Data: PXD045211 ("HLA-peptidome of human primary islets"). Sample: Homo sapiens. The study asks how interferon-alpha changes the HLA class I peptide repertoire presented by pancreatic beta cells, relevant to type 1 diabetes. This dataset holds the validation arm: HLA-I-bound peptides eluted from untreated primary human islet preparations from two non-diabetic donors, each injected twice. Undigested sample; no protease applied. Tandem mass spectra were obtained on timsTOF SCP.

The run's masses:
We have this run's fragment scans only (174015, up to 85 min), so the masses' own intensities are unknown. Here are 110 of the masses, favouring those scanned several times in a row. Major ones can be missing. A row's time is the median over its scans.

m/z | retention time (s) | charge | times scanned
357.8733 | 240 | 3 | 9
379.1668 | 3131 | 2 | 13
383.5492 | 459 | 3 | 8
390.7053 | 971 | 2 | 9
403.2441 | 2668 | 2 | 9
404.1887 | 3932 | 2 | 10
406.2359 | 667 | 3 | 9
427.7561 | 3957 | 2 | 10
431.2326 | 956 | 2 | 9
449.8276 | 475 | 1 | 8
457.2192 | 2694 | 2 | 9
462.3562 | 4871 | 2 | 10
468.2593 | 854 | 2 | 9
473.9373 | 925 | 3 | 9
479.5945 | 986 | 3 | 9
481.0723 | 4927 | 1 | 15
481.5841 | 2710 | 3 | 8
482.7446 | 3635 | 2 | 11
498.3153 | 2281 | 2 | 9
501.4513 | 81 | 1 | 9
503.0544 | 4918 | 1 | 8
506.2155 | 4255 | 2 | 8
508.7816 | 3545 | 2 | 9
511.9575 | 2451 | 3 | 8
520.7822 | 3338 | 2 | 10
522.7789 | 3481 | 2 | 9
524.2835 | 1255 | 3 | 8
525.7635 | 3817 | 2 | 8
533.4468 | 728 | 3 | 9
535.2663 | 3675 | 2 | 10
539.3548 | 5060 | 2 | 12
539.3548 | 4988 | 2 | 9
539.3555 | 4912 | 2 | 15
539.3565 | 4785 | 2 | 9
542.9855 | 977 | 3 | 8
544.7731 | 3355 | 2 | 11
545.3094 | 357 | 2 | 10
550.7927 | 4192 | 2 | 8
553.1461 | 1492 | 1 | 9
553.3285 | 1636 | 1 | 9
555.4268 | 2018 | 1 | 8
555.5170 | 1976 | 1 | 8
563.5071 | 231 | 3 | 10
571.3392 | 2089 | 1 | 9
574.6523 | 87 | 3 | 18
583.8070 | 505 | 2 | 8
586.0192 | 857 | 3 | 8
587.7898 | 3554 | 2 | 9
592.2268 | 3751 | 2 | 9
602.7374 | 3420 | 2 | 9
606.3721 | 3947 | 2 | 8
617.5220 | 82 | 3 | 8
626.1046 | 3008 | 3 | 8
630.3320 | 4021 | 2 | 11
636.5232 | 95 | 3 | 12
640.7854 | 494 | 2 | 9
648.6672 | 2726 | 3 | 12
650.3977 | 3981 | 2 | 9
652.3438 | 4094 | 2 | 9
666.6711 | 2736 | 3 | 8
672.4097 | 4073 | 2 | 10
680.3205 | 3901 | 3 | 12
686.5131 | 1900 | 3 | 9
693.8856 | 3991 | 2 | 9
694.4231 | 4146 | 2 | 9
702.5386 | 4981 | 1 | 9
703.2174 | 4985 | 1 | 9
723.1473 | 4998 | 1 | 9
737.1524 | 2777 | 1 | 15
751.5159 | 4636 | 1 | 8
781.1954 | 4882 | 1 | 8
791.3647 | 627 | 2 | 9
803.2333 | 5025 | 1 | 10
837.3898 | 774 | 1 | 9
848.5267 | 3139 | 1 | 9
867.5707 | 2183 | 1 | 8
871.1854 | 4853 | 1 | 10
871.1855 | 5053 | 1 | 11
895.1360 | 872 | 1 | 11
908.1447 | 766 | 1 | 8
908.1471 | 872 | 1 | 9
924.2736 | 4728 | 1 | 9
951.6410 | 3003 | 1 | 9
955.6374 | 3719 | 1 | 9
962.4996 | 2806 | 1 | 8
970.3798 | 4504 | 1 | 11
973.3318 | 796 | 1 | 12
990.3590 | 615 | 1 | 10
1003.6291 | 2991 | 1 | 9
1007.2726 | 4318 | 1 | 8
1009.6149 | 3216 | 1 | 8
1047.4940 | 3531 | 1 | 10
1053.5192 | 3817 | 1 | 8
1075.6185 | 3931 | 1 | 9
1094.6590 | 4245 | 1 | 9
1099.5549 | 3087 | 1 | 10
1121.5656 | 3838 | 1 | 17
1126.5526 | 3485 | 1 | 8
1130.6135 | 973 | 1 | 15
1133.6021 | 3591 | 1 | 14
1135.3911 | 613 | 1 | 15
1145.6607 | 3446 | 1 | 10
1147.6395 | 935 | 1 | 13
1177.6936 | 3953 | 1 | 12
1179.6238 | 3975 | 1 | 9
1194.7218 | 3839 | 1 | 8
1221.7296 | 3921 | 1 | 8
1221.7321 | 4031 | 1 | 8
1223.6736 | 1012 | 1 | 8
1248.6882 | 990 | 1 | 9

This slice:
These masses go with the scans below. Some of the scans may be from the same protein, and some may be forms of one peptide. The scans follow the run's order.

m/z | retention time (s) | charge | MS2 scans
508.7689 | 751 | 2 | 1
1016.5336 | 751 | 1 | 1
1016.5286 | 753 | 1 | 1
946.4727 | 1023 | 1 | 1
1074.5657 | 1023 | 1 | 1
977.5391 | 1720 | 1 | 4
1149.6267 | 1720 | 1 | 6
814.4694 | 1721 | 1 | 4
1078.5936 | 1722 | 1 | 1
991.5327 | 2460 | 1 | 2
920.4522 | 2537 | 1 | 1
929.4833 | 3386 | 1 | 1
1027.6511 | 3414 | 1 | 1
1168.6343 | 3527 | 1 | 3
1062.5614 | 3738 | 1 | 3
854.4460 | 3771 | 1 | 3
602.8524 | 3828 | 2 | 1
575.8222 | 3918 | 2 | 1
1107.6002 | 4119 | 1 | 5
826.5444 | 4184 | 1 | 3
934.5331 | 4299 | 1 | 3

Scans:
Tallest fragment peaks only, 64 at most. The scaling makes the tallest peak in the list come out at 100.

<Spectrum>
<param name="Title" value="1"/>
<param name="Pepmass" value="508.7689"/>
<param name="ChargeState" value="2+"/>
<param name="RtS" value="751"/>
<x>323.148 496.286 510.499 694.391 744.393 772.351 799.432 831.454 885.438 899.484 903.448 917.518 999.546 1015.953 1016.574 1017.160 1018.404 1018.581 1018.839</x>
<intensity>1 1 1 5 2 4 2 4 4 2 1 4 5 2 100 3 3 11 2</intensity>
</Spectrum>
Putative IDs:
#1 GQHPSQHLI, 90%
Annotated peaks: y6 694.391, b7 772.351, y7 831.454, b8 885.438, b3 323.148

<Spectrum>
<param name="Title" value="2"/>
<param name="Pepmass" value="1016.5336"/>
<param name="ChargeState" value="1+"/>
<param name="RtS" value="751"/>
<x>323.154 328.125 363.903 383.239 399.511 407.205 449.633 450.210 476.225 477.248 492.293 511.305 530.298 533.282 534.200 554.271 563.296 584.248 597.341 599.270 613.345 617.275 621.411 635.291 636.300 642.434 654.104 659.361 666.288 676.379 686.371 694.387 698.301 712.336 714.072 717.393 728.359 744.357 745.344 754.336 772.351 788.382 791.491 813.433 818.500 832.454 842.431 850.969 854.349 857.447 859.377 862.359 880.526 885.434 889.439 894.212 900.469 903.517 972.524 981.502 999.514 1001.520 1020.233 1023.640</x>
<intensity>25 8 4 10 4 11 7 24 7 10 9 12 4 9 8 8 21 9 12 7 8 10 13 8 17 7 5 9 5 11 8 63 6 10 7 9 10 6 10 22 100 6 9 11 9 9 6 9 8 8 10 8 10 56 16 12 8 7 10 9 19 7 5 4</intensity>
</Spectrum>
Same neutral mass as scan 1, in a different charge state and at about the same time. Recurring here: that scan's b3, b7, b8 and y6.
Putative IDs:
#1 GQHPSQHLI, 99%
Annotated peaks: b7 772.351, y6 694.387, b8 885.434, b3 323.154, int(QHPS) 450.210, b7-H2O 754.336, int(PSQHL) 563.296, prec-NH3 999.514, y5 597.341, y6-H2O 676.379, y7-H2O 813.433, b6-H2O 617.275, y4-H2O 492.293, a8 857.447, b6 635.291, a7 744.357

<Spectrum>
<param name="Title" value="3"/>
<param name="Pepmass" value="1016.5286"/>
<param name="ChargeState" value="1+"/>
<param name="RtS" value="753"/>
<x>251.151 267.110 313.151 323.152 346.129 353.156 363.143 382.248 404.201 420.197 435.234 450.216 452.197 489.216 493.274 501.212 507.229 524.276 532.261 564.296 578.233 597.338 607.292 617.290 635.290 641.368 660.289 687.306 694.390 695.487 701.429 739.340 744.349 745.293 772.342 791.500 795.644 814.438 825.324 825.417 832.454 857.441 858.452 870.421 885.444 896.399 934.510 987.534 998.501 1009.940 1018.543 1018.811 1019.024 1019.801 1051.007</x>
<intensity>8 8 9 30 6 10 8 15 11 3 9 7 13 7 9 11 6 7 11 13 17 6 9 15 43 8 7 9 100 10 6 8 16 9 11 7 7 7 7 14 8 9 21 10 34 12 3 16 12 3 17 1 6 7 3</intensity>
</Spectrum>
The same neutral mass as scan 1, at another charge and at about the same time. The peaks in common include that scan's b3, b7, b8 and y6.
Putative IDs:
#1 GQHPSQHLI, 99%
Annotated peaks: y6 694.390, b6 635.290, b8 885.444, b3 323.152, a7 744.349, b6-H2O 617.290, y3 382.248, prec-H2O 998.501, b7 772.342, int(SQH) 353.156, int(PSQ) 313.151, y4-NH3 493.274, a6 607.292, a8 857.441, int(HL) 251.151, y7-NH3 814.438, int(QHPS) 450.216, b5-H2O 489.216, b5 507.229, y5 597.338, b4 420.197

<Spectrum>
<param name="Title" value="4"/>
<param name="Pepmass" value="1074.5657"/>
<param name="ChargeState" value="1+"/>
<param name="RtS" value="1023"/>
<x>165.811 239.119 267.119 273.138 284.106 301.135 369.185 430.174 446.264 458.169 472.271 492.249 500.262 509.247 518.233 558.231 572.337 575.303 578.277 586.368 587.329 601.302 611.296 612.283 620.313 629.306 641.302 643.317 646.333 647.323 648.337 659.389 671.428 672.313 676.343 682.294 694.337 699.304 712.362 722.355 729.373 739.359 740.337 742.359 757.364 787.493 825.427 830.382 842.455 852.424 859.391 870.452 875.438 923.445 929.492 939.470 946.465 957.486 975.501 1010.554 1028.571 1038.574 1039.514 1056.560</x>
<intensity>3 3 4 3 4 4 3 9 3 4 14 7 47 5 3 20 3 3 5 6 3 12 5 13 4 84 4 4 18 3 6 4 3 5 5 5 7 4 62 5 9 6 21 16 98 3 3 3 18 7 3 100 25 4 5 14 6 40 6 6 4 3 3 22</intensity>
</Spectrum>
Putative IDs:
#1 KAYHEQLSV, 99%
Annotated peaks: b7 870.452, b6 757.364, b5 629.306, y6 712.362, b4 500.262, b8 957.486, y7 875.438, prec-H2O 1056.560, b6-NH3 740.337, int(YHEQ) 558.231, a7 842.455, b8-H2O 939.470, a4 472.271, b5-NH3 612.283, a5 601.302, a6 729.373, int(YHE) 430.174, b7-H2O 852.424, y8 946.465, b6-H2O 739.359, a8 929.492, b5-H2O 611.296, int(YH) 301.135, y4 446.264, y5 575.303, int(YH-CO) 273.138

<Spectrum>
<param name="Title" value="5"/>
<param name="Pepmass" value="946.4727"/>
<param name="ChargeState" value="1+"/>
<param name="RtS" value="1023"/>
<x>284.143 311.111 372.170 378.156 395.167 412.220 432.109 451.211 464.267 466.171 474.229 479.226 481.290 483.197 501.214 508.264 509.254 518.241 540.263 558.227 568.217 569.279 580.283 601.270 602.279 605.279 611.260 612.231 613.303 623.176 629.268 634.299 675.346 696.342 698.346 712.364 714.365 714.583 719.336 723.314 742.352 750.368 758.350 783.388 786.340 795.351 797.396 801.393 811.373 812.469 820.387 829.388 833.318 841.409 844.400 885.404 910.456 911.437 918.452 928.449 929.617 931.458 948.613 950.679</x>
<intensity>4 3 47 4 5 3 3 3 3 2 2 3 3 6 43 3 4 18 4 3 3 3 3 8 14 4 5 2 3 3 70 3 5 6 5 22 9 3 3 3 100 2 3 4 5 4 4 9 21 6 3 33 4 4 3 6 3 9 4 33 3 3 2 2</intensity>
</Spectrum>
Relative to scan 4, the neutral mass is about 128.09 Da lighter. The peaks in common include scan 4's y6. Shifted by that mass: scan 4's b4 to 372.170 (b3 here), b5 to 501.214 (b4 here), b6 to 629.268 (b5 here), b7 to 742.352 (b6 here), b8 to 829.388 (b7 here).
Putative IDs:
#1 AYHEQLSV, 99%
Annotated peaks: b6 742.352, b5 629.268, b3 372.170, b4 501.214, b7 829.388, prec-H2O 928.449, y6 712.364, b7-H2O 811.373, a7 801.393, a6 714.365, a5 601.270, b4-H2O 483.197, int(HEQ) 395.167, b5-H2O 611.260, int(YHEQ) 558.227, b5-NH3 612.231

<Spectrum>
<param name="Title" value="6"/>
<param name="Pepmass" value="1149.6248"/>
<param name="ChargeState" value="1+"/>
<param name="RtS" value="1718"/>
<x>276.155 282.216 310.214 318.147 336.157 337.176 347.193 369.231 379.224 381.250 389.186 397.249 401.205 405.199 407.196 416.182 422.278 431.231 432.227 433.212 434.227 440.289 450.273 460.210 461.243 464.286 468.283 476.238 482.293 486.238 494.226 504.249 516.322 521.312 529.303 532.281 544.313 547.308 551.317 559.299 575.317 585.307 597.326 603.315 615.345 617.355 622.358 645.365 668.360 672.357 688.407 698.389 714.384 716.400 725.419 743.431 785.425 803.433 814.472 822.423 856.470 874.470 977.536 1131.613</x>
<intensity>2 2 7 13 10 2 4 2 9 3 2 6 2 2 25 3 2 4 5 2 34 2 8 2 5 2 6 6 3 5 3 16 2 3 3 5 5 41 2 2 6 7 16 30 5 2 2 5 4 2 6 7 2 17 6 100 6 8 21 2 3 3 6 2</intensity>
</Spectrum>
Putative IDs:
#1 ATYAPVISAEK, 99%
Annotated peaks: y7 743.431, y5 547.308, y4 434.227, b6 603.315, b4 407.196, y8 814.472, b7 716.400, int(PVISAE) 597.326, b5 504.249, b3 336.157, b8 803.433, b6-H2O 585.307, int(PVI) 310.214, b7-H2O 698.389, a7 688.407, y7-H2O 725.419, a6 575.317, int(PVISA) 468.283, b8-H2O 785.425, int(PVIS) 397.249, y9 977.536, b5-H2O 486.238, y3 347.193, int(YAPV) 431.231, b9 874.470, int(APVI) 381.250, y5-H2O 529.303, b9-H2O 856.470, int(ISAE) 401.205, y2 276.155, prec-H2O 1131.613, int(TYAP) 433.212

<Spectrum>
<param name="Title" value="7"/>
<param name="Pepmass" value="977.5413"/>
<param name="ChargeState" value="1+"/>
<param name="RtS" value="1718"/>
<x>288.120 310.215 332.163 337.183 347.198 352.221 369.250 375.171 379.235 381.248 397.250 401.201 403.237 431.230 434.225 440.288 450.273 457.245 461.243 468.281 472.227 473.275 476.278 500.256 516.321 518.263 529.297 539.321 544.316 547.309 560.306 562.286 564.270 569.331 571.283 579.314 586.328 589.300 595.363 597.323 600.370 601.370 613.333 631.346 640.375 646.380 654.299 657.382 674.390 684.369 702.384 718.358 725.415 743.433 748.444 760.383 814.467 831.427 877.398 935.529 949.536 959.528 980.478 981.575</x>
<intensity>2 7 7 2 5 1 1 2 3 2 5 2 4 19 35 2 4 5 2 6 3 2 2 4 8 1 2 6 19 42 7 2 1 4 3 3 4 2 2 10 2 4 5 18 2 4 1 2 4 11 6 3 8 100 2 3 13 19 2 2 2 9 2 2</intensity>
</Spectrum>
Compared with scan 6, the neutral mass is about 172.08 Da lighter. Recurring here: scan 6's y3, y4, y5, y7 and y8. Shifted by that mass: that scan's b5 to 332.163 (b3 here), b6 to 431.230 (b4 here), b7 to 544.316 (b5 here), b8 to 631.346 (b6 here), b9 to 702.384 (b7 here).
Putative IDs:
#1 YAPVISAEK, 99%
Annotated peaks: y7 743.433, y5 547.309, y4 434.225, b8 831.427, b4 431.230, b5 544.316, b6 631.346, y8 814.467, b7-H2O 684.369, int(PVISAE) 597.323, prec-H2O 959.528, y7-H2O 725.415, a5 516.321, int(PVI) 310.215, b3 332.163, int(PVISA) 468.281, b7 702.384, int(PVIS) 397.250, y3 347.198, b6-H2O 613.333, y6 646.380, a4 403.237, a7 674.390, y5-H2O 529.297, int(APVI) 381.248, int(ISAE) 401.201, int(SAE) 288.120

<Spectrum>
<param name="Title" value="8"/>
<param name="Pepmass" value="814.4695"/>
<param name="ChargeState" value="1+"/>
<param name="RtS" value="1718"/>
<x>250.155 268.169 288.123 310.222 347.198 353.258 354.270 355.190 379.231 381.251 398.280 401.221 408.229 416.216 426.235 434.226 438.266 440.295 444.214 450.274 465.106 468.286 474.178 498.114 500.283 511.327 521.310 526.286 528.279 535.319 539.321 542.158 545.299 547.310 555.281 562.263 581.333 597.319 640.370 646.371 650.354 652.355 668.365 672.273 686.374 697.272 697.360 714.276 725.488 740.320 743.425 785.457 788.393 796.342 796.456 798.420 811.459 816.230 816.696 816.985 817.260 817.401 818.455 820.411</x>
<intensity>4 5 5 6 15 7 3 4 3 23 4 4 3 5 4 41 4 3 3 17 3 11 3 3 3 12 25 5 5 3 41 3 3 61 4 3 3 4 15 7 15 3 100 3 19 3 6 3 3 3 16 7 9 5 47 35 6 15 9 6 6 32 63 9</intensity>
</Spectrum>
Relative to scan 7, this peptide measures about 163.07 Da lighter. The peaks in common include scan 7's y3, y4, y5, y6 and y7. Shifted by that mass: that scan's b5 to 381.251 (b4 here), b6 to 468.286 (b5 here), b7 to 539.321 (b6 here), b8 to 668.365 (b7 here).
Putative IDs:
#1 APVISAEK, 99%
Annotated peaks: b7 668.365, y5 547.310, prec-H2O 796.456, y4 434.226, b6 539.321, b6-H2O 521.310, b4 381.251, b5-H2O 450.274, y7 743.425, a7 640.370, b7-H2O 650.354, y3 347.198, a6 511.327, b5 468.286, a4 353.258, y6 646.371, int(SAE) 288.123, y4-H2O 416.216, b3 268.169, int(PVISAE) 597.319, a5 440.295

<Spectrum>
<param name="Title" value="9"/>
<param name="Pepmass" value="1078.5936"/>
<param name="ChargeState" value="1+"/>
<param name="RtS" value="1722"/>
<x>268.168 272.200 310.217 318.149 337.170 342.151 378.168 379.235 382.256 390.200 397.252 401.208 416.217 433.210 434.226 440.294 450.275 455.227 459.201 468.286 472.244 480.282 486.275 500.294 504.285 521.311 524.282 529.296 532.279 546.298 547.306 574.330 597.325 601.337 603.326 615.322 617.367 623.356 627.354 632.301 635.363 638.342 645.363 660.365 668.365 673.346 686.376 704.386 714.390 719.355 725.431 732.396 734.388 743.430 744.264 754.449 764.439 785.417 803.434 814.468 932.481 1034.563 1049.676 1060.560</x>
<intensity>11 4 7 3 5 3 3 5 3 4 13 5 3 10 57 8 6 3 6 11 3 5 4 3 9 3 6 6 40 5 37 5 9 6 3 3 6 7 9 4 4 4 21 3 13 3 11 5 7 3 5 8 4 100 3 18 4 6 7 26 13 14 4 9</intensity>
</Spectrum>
Against scan 6, this peptide measures about 71.03 Da lighter. Shared peaks include scan 6's y4, y5, y7 and y8. Shifted by that mass: that scan's b5 to 433.210 (b4 here), b6 to 532.279 (b5 here), b7 to 645.363 (b6 here), b8 to 732.396 (b7 here), b9 to 803.434 (b8 here).
Putative IDs:
#1 TYAPVISAEK, 99%
Annotated peaks: y7 743.430, y4 434.226, b5 532.279, y5 547.306, y8 814.468, b6 645.363, int(PVIS) 397.252, b9 932.481, int(PVISA) 468.286, int(APV) 268.168, b4 433.210, int(PVISAE) 597.325, a5 504.285, b6-H2O 627.354, b7 732.396, int(PVI) 310.217, b8 803.434, b7-H2O 714.390, a6 617.367, y5-H2O 529.296, b8-H2O 785.417, int(ISAE) 401.208, y4-H2O 416.217

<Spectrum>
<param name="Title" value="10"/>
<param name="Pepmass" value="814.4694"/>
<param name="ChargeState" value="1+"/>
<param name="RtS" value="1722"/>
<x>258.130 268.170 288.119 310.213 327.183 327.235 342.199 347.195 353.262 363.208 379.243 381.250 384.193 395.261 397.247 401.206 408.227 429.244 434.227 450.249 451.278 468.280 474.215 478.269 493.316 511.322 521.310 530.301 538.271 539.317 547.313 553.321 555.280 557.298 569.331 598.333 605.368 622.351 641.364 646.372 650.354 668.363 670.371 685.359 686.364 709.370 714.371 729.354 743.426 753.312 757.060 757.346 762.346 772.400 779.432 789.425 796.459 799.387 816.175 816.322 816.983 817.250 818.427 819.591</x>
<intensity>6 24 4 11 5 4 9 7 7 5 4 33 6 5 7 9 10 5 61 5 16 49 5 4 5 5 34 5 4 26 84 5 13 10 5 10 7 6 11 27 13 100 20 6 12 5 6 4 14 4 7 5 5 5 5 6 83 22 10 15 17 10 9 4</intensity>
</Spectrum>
Same precursor as scan 8 and at about the same time. The peaks in common include that scan's b5, b6, b7, y3, y4, y5, y6 and y7.
Putative IDs:
#1 APVISAEK, 98%
Annotated peaks: b7 668.363, y5 547.313, prec-H2O 796.459, y4 434.227, b5 468.280, b6-H2O 521.310, b4 381.250, y6 646.372, b6 539.317, b3 268.170, y7 743.426, b7-H2O 650.354, int(PVI) 310.213, int(ISAE) 401.206, y3 347.195, int(PVIS) 397.247, a6 511.322, y5-NH3 530.301, int(SAE) 288.119

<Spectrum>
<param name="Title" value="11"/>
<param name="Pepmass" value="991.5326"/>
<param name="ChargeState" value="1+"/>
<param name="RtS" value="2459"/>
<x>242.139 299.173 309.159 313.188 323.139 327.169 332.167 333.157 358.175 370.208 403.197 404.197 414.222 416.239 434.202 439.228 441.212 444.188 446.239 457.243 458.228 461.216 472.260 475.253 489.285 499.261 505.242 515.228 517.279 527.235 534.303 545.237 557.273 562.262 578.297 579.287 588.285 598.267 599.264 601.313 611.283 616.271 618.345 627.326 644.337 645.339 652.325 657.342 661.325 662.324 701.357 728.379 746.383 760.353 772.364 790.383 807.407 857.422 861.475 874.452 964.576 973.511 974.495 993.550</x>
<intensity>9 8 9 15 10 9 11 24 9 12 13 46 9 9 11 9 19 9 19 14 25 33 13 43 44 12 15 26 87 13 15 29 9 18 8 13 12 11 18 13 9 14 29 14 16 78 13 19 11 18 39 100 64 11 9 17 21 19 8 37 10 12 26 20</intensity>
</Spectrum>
Putative IDs:
#1 ALQGFQTQV, 99%
Annotated peaks: b7-H2O 728.379, b5 517.279, b6 645.339, b7 746.383, a5 489.285, y4 475.253, b8 874.452, int(QGFQ) 461.216, prec-NH3 974.495, y4-NH3 458.228, int(QGF) 333.157, y7 807.407, int(LQGF) 446.239, b8-NH3 857.422, y6-NH3 662.324, y7-NH3 790.383, b3 313.188, int(FQTQ) 505.242, y4-H2O 457.243, b6-H2O 627.326, b4 370.208, prec-H2O 973.511, b5-H2O 499.261, int(GFQT) 434.202, y6-H2O 661.325, int(QTQ) 358.175, int(LQG) 299.173

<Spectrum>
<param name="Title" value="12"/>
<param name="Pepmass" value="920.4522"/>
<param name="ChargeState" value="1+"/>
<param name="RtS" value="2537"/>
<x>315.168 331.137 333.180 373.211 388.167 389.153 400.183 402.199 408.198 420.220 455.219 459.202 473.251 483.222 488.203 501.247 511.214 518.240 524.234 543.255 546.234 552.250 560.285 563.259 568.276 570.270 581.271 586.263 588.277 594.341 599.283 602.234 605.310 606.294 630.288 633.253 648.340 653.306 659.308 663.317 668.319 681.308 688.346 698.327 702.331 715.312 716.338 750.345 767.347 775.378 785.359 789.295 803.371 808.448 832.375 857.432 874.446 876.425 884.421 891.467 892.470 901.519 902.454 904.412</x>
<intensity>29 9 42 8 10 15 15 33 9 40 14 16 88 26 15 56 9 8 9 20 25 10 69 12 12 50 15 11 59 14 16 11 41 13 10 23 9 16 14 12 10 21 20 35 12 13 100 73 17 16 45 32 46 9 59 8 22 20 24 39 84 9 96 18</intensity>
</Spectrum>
Putative IDs:
#1 GLSGWSQSV, 99%
Annotated peaks: b7 716.338, prec-H2O 902.454, a5 473.251, y7 750.345, a6 560.285, b6 588.277, b5 501.247, b6-H2O 570.270, b8 803.371, b8-H2O 785.359, y3 333.180, y4 420.220, b7-H2O 698.327, y4-H2O 402.199, b4 315.168, a7 688.346, int(GWSQ) 459.202, a8 775.378, y5 606.294, y6 663.317, int(SGW) 331.137

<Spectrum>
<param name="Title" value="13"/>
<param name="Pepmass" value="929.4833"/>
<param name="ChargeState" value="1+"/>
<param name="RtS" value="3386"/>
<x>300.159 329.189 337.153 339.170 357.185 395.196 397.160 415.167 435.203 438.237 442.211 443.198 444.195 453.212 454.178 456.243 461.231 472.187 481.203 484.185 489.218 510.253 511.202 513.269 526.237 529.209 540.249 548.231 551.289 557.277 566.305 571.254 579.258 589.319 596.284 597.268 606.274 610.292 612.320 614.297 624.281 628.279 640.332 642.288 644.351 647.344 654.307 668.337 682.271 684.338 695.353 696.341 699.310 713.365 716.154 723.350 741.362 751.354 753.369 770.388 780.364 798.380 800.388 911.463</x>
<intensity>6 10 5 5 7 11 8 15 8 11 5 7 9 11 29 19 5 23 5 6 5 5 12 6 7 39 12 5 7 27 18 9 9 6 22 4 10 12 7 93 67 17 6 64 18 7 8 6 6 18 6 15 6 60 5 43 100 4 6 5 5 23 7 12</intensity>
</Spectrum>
Putative IDs:
#1 GPMGEGLVGL, 99%
Annotated peaks: b8 741.362, a7 614.297, b7-H2O 624.281, b7 642.288, a8 713.365, b8-H2O 723.350, b6 529.209, b5-H2O 454.178, b9 798.380, b5 472.187, y7 644.351, int(PMGE) 415.167, prec-H2O 911.463, b6-H2O 511.202, a5 444.195, int(EGL) 300.159, a9 770.388, b9-H2O 780.364

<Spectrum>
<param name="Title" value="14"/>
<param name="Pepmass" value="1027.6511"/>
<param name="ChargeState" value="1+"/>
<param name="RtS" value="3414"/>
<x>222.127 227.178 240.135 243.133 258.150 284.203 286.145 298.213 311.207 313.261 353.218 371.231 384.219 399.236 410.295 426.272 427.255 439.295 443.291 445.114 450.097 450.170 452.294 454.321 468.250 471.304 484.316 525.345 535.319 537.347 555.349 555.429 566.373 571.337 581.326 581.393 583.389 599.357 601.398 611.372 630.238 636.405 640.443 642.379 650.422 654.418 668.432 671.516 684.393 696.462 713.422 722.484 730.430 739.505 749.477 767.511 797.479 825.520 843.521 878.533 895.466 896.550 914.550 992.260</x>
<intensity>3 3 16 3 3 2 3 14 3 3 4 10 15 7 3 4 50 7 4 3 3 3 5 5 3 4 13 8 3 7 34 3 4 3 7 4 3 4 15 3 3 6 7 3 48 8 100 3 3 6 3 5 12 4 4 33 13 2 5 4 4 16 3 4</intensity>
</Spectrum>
Putative IDs:
#1 ALIEKLVEL, 99%
Annotated peaks: b6 668.432, b4 427.255, b6-H2O 650.422, b5 555.349, b7 767.511, b8 896.550, int(EK-H2O) 240.135, y5 601.398, b3 298.213, int(LIEK) 484.316, y6 730.430, int(IEK) 371.231, a6 640.443, b5-H2O 537.347, y7 843.521, b8-H2O 878.533, b7-H2O 749.477, int(IEK-H2O) 353.218, a7 739.505, y5-H2O 583.389, y6-NH3 713.422, y2-H2O 243.133, int(EK) 258.150, int(LI) 227.178, y7-H2O 825.520

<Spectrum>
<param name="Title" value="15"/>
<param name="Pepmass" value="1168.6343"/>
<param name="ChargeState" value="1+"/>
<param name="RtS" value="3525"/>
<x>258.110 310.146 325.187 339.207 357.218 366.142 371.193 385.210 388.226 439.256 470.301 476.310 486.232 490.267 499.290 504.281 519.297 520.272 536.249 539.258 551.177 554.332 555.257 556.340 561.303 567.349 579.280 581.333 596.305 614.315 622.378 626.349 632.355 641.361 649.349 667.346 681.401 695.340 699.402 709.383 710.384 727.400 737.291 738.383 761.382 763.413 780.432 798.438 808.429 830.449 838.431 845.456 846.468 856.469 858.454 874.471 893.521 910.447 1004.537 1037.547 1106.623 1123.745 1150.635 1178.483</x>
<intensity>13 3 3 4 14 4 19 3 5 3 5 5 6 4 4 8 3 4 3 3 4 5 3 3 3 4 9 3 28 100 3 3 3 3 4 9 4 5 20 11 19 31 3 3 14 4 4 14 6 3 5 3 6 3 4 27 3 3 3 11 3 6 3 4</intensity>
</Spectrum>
Putative IDs:
#1 EQIKDIFYI, 99%
Annotated peaks: b5 614.315, b6 727.400, b5-H2O 596.305, b7 874.471, a6 699.402, b6-NH3 710.384, b3 371.193, y6 798.438, int(IKD) 357.218, b2 258.110, b8 1037.547, b6-H2O 709.383, int(KDIF) 504.281, a7 846.468, int(IKDI) 470.301, b4 499.290, y6-H2O 780.432, b7-H2O 856.469, prec-H2O 1150.635, int(DIFY) 539.258, y7-H2O 893.521

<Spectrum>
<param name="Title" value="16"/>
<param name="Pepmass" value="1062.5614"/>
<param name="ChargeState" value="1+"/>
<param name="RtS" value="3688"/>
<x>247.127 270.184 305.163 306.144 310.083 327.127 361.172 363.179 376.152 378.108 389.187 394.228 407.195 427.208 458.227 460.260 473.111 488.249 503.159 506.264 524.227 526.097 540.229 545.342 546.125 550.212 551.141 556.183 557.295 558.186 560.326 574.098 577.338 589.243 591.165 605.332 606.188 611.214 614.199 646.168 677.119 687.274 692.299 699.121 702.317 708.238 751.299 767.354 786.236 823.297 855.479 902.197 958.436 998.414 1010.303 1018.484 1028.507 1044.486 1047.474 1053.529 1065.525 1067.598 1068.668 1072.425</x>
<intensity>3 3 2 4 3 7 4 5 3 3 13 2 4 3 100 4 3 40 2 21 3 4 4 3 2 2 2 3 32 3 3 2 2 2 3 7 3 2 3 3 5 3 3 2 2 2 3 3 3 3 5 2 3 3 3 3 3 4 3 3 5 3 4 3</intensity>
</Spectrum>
Putative IDs:
#1 [-17.0265]-QPPTVVPGGDL, 99%
Annotated peaks: y5 458.227, b5-H2O 488.249, y6 557.295, b5 506.264, b6 605.332, int(PGGD) 327.127, b4 407.195, b3 306.144, y4 361.172, y2 247.127, a6 577.338

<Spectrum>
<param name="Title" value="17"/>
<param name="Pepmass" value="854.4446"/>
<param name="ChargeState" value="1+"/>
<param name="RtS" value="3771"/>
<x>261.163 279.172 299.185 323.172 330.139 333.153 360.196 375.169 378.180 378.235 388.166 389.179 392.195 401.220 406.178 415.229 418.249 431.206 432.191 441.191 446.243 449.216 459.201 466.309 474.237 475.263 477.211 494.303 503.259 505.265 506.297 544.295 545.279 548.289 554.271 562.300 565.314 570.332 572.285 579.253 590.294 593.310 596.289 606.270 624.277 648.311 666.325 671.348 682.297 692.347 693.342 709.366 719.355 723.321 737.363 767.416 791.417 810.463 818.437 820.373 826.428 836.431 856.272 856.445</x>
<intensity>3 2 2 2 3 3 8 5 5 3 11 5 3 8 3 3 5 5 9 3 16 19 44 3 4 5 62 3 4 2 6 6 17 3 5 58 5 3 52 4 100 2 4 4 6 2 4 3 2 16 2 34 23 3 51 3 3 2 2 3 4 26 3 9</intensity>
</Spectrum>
Putative IDs:
#1 SGFGGALFV, 95%
Annotated peaks: b7 590.294, b6 477.211, a7 562.300, b7-H2O 572.285, b8 737.363, b6-H2O 459.201, a8 709.366, prec-H2O 836.431, b8-H2O 719.355, a6 449.216, b5-H2O 388.166, y5 506.297, a5 378.180, int(LF) 261.163, y3 378.235, int(FGGA) 333.153, y8 767.416, b5 406.178

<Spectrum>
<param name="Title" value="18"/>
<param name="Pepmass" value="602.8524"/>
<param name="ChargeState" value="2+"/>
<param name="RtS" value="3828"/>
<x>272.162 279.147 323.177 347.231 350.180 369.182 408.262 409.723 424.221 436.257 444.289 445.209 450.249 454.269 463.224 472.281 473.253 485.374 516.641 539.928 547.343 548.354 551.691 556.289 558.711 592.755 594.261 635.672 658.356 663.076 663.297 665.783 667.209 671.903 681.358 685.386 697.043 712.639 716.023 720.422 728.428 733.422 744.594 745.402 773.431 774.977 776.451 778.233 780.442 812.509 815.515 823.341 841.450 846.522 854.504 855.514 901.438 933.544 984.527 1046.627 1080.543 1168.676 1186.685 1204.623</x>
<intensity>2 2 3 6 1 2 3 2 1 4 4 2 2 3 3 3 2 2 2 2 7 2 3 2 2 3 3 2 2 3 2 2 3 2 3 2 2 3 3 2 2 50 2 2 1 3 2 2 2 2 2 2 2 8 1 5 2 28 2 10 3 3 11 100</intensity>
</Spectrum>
Putative IDs:
#1 GTISLWSIISK, 99%
Annotated peaks: y6 733.422, y8 933.544, y9 1046.627, y7 846.522, y5 547.343, y3 347.231, a5 444.289, b5 472.281, b5-H2O 454.269, b3 272.162, b7 745.402, y5+i 548.354, b6 658.356

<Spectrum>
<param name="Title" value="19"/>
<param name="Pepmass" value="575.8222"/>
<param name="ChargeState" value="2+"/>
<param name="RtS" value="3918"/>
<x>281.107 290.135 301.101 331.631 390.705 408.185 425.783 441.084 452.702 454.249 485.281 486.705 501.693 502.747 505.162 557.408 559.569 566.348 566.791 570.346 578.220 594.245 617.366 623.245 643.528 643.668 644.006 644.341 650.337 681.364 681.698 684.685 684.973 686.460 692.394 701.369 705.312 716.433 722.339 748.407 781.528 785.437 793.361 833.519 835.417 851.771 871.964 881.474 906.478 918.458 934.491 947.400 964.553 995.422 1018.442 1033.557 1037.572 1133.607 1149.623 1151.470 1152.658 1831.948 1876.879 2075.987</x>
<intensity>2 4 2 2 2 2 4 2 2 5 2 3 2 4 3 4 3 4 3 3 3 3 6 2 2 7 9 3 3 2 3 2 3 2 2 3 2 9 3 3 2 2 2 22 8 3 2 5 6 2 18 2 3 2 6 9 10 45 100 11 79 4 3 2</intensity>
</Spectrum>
Putative IDs:
#1 WMFEKLVVV, 99%
Annotated peaks: y7 833.519, b7 934.491, b8 1033.557, b6 835.417, a2 290.135, y5 557.408, y8 964.553, b5 722.339, b4 594.245, y6 686.460, b5-NH3 705.312

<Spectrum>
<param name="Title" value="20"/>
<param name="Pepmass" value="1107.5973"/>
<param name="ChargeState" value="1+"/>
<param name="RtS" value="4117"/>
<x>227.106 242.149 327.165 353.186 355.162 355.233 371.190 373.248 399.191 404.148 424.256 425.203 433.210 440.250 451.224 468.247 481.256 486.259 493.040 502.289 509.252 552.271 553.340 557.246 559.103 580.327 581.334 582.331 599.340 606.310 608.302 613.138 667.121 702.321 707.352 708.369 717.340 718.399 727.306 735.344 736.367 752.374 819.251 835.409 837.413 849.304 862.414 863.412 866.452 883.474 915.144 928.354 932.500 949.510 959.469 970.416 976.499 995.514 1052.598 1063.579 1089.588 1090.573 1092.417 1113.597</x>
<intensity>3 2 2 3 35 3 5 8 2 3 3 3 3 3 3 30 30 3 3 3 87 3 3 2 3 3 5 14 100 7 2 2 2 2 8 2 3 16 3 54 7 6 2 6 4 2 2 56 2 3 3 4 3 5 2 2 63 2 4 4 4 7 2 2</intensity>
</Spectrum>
Putative IDs:
#1 [-17.0265]-QLFHPEQLI, 85%
#2 [-17.0265]-QIFHPEQLI, 10%
Leucine and isoleucine cannot be told apart here.
Annotated peaks (best match): y5 599.340, b4 509.252, b8 976.499, b7 863.412, b6 735.344, int(PEQ) 355.162, a4 481.256, int(PEQL) 468.247, y6-H2O 718.399, a6 707.352, y3 373.248, prec-NH3 1090.573, b5 606.310, a7 835.409, y5-H2O 581.334, int(EQL) 371.190, prec-H2O 1089.588, y4 502.289, y7 883.474, int(PE) 227.106, y3-H2O 355.233, int(EQL-H2O) 353.186, b6-H2O 717.340, b8-NH3 959.469, y7-NH3 866.452, int(QL) 242.149

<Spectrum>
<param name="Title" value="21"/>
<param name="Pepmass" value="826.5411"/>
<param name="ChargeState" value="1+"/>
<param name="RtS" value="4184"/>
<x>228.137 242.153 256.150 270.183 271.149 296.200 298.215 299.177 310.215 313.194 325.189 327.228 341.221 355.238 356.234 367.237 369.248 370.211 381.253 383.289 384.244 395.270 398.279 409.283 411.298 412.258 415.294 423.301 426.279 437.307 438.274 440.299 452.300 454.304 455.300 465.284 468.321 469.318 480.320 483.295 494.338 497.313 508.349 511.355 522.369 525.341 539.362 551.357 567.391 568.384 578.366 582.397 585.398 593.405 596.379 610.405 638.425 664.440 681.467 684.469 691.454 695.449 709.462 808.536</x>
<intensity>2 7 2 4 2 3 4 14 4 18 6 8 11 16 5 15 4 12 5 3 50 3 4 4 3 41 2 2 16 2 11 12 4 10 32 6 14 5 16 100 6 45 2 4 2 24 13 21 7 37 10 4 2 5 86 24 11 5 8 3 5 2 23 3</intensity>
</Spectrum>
Putative IDs:
#1 AAVGLALLV, 99%
Annotated peaks: b6 483.295, b7 596.379, b5 412.258, a7 568.384, a6 455.300, b8 709.462, int(GLAL) 355.238, int(AVGL) 341.221, b7-H2O 578.366, a8 681.467, b3 242.153, b6-H2O 465.284, b8-H2O 691.454, int(LAL) 298.215, int(VGL) 270.183, prec-H2O 808.536, int(LALL) 411.298, y7 684.469, int(AVG) 228.137, y4 415.294, y6 585.398

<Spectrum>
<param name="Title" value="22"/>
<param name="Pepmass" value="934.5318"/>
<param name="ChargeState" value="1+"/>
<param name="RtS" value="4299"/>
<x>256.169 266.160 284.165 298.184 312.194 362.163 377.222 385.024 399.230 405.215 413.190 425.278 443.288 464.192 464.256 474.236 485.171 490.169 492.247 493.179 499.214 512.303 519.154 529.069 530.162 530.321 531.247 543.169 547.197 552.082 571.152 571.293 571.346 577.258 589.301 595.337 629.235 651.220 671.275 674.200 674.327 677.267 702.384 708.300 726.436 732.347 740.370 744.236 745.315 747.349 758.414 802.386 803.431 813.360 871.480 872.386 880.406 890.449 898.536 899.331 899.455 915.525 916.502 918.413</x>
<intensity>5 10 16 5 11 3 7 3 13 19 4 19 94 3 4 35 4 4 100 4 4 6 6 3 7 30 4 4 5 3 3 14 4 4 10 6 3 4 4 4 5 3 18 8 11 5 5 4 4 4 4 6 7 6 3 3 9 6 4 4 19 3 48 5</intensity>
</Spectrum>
Putative IDs:
#1 [-17.0265]-QPPVSPLTL, 55%
#2 FSVASPLTL, 45%
The fragments do not clearly separate these candidates.
Annotated peaks (best match): b5 492.247, y4 443.288, b5-H2O 474.236, y5 530.321, b4 405.215, y4-H2O 425.278, b7 702.384, int(PVS) 284.165, b6-H2O 571.293, int(SPLT) 399.230, y7 726.436, int(PLT) 312.194, b6 589.301, a4 377.222, b8 803.431, a5 464.256

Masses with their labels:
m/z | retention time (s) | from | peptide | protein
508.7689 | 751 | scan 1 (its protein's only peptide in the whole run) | GQHPSQHLI | VEZT (rests on one peptide)
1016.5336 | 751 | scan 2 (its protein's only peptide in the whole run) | GQHPSQHLI | VEZT (rests on one peptide)
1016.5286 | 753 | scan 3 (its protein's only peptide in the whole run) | GQHPSQHLI | VEZT (rests on one peptide)
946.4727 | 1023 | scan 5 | AYHEQLSV | TUBA1A (or a close relative)
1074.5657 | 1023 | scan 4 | KAYHEQLSV | TUBA1A (or a close relative)
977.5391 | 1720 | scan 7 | YAPVISAEK | TUBA1A (or a close relative)
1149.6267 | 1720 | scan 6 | ATYAPVISAEK | TUBA1A (or a close relative)
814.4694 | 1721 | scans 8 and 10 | APVISAEK | TUBA1A (or a close relative)
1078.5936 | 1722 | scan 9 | TYAPVISAEK | TUBA1A (or a close relative)
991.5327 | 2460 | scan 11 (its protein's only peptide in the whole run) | ALQGFQTQV | TRIM47 (rests on one peptide)
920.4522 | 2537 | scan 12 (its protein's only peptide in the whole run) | GLSGWSQSV | ANKHD1 (rests on one peptide)
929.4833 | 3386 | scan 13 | GPMGEGLVGL | ITGA3
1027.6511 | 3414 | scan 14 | ALIEKLVEL | POLA2
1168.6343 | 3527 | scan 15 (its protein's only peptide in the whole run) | EQIKDIFYI | PHAX (rests on one peptide)
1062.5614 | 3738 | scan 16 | [-17.0265]-QPPTVVPGGDL | TUBA1A (or a close relative)
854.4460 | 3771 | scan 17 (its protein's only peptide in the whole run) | SGFGGALFV | CLCN2 (rests on one peptide)
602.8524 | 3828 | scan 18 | GTISLWSIISK | VMP1
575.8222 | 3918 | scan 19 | WMFEKLVVV | VMP1
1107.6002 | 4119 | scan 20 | [-17.0265]-QLFHPEQLI | TUBA1A (or a close relative)
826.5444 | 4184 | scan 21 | AAVGLALLV | MT-ND4L
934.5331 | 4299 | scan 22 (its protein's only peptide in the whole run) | [-17.0265]-QPPVSPLTL (uncertain) | CRTC3, if the peptide is right (rests on one peptide)

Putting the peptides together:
- Scans 4, 5, 6, 7, 8, 9, 10, 16 and 20: 8 peptides of Tubulin alpha-1A chain (TUBA1A, Q71U36). These scans cover residues 85-93, 270-288 and 358-368 of its 451 residues. Each could also come from a close relative.
- Scans 18 and 19: 2 peptides of Vacuole membrane protein 1 (VMP1, Q96GC9). These scans cover residues 176-186 and 366-374 of its 406 residues.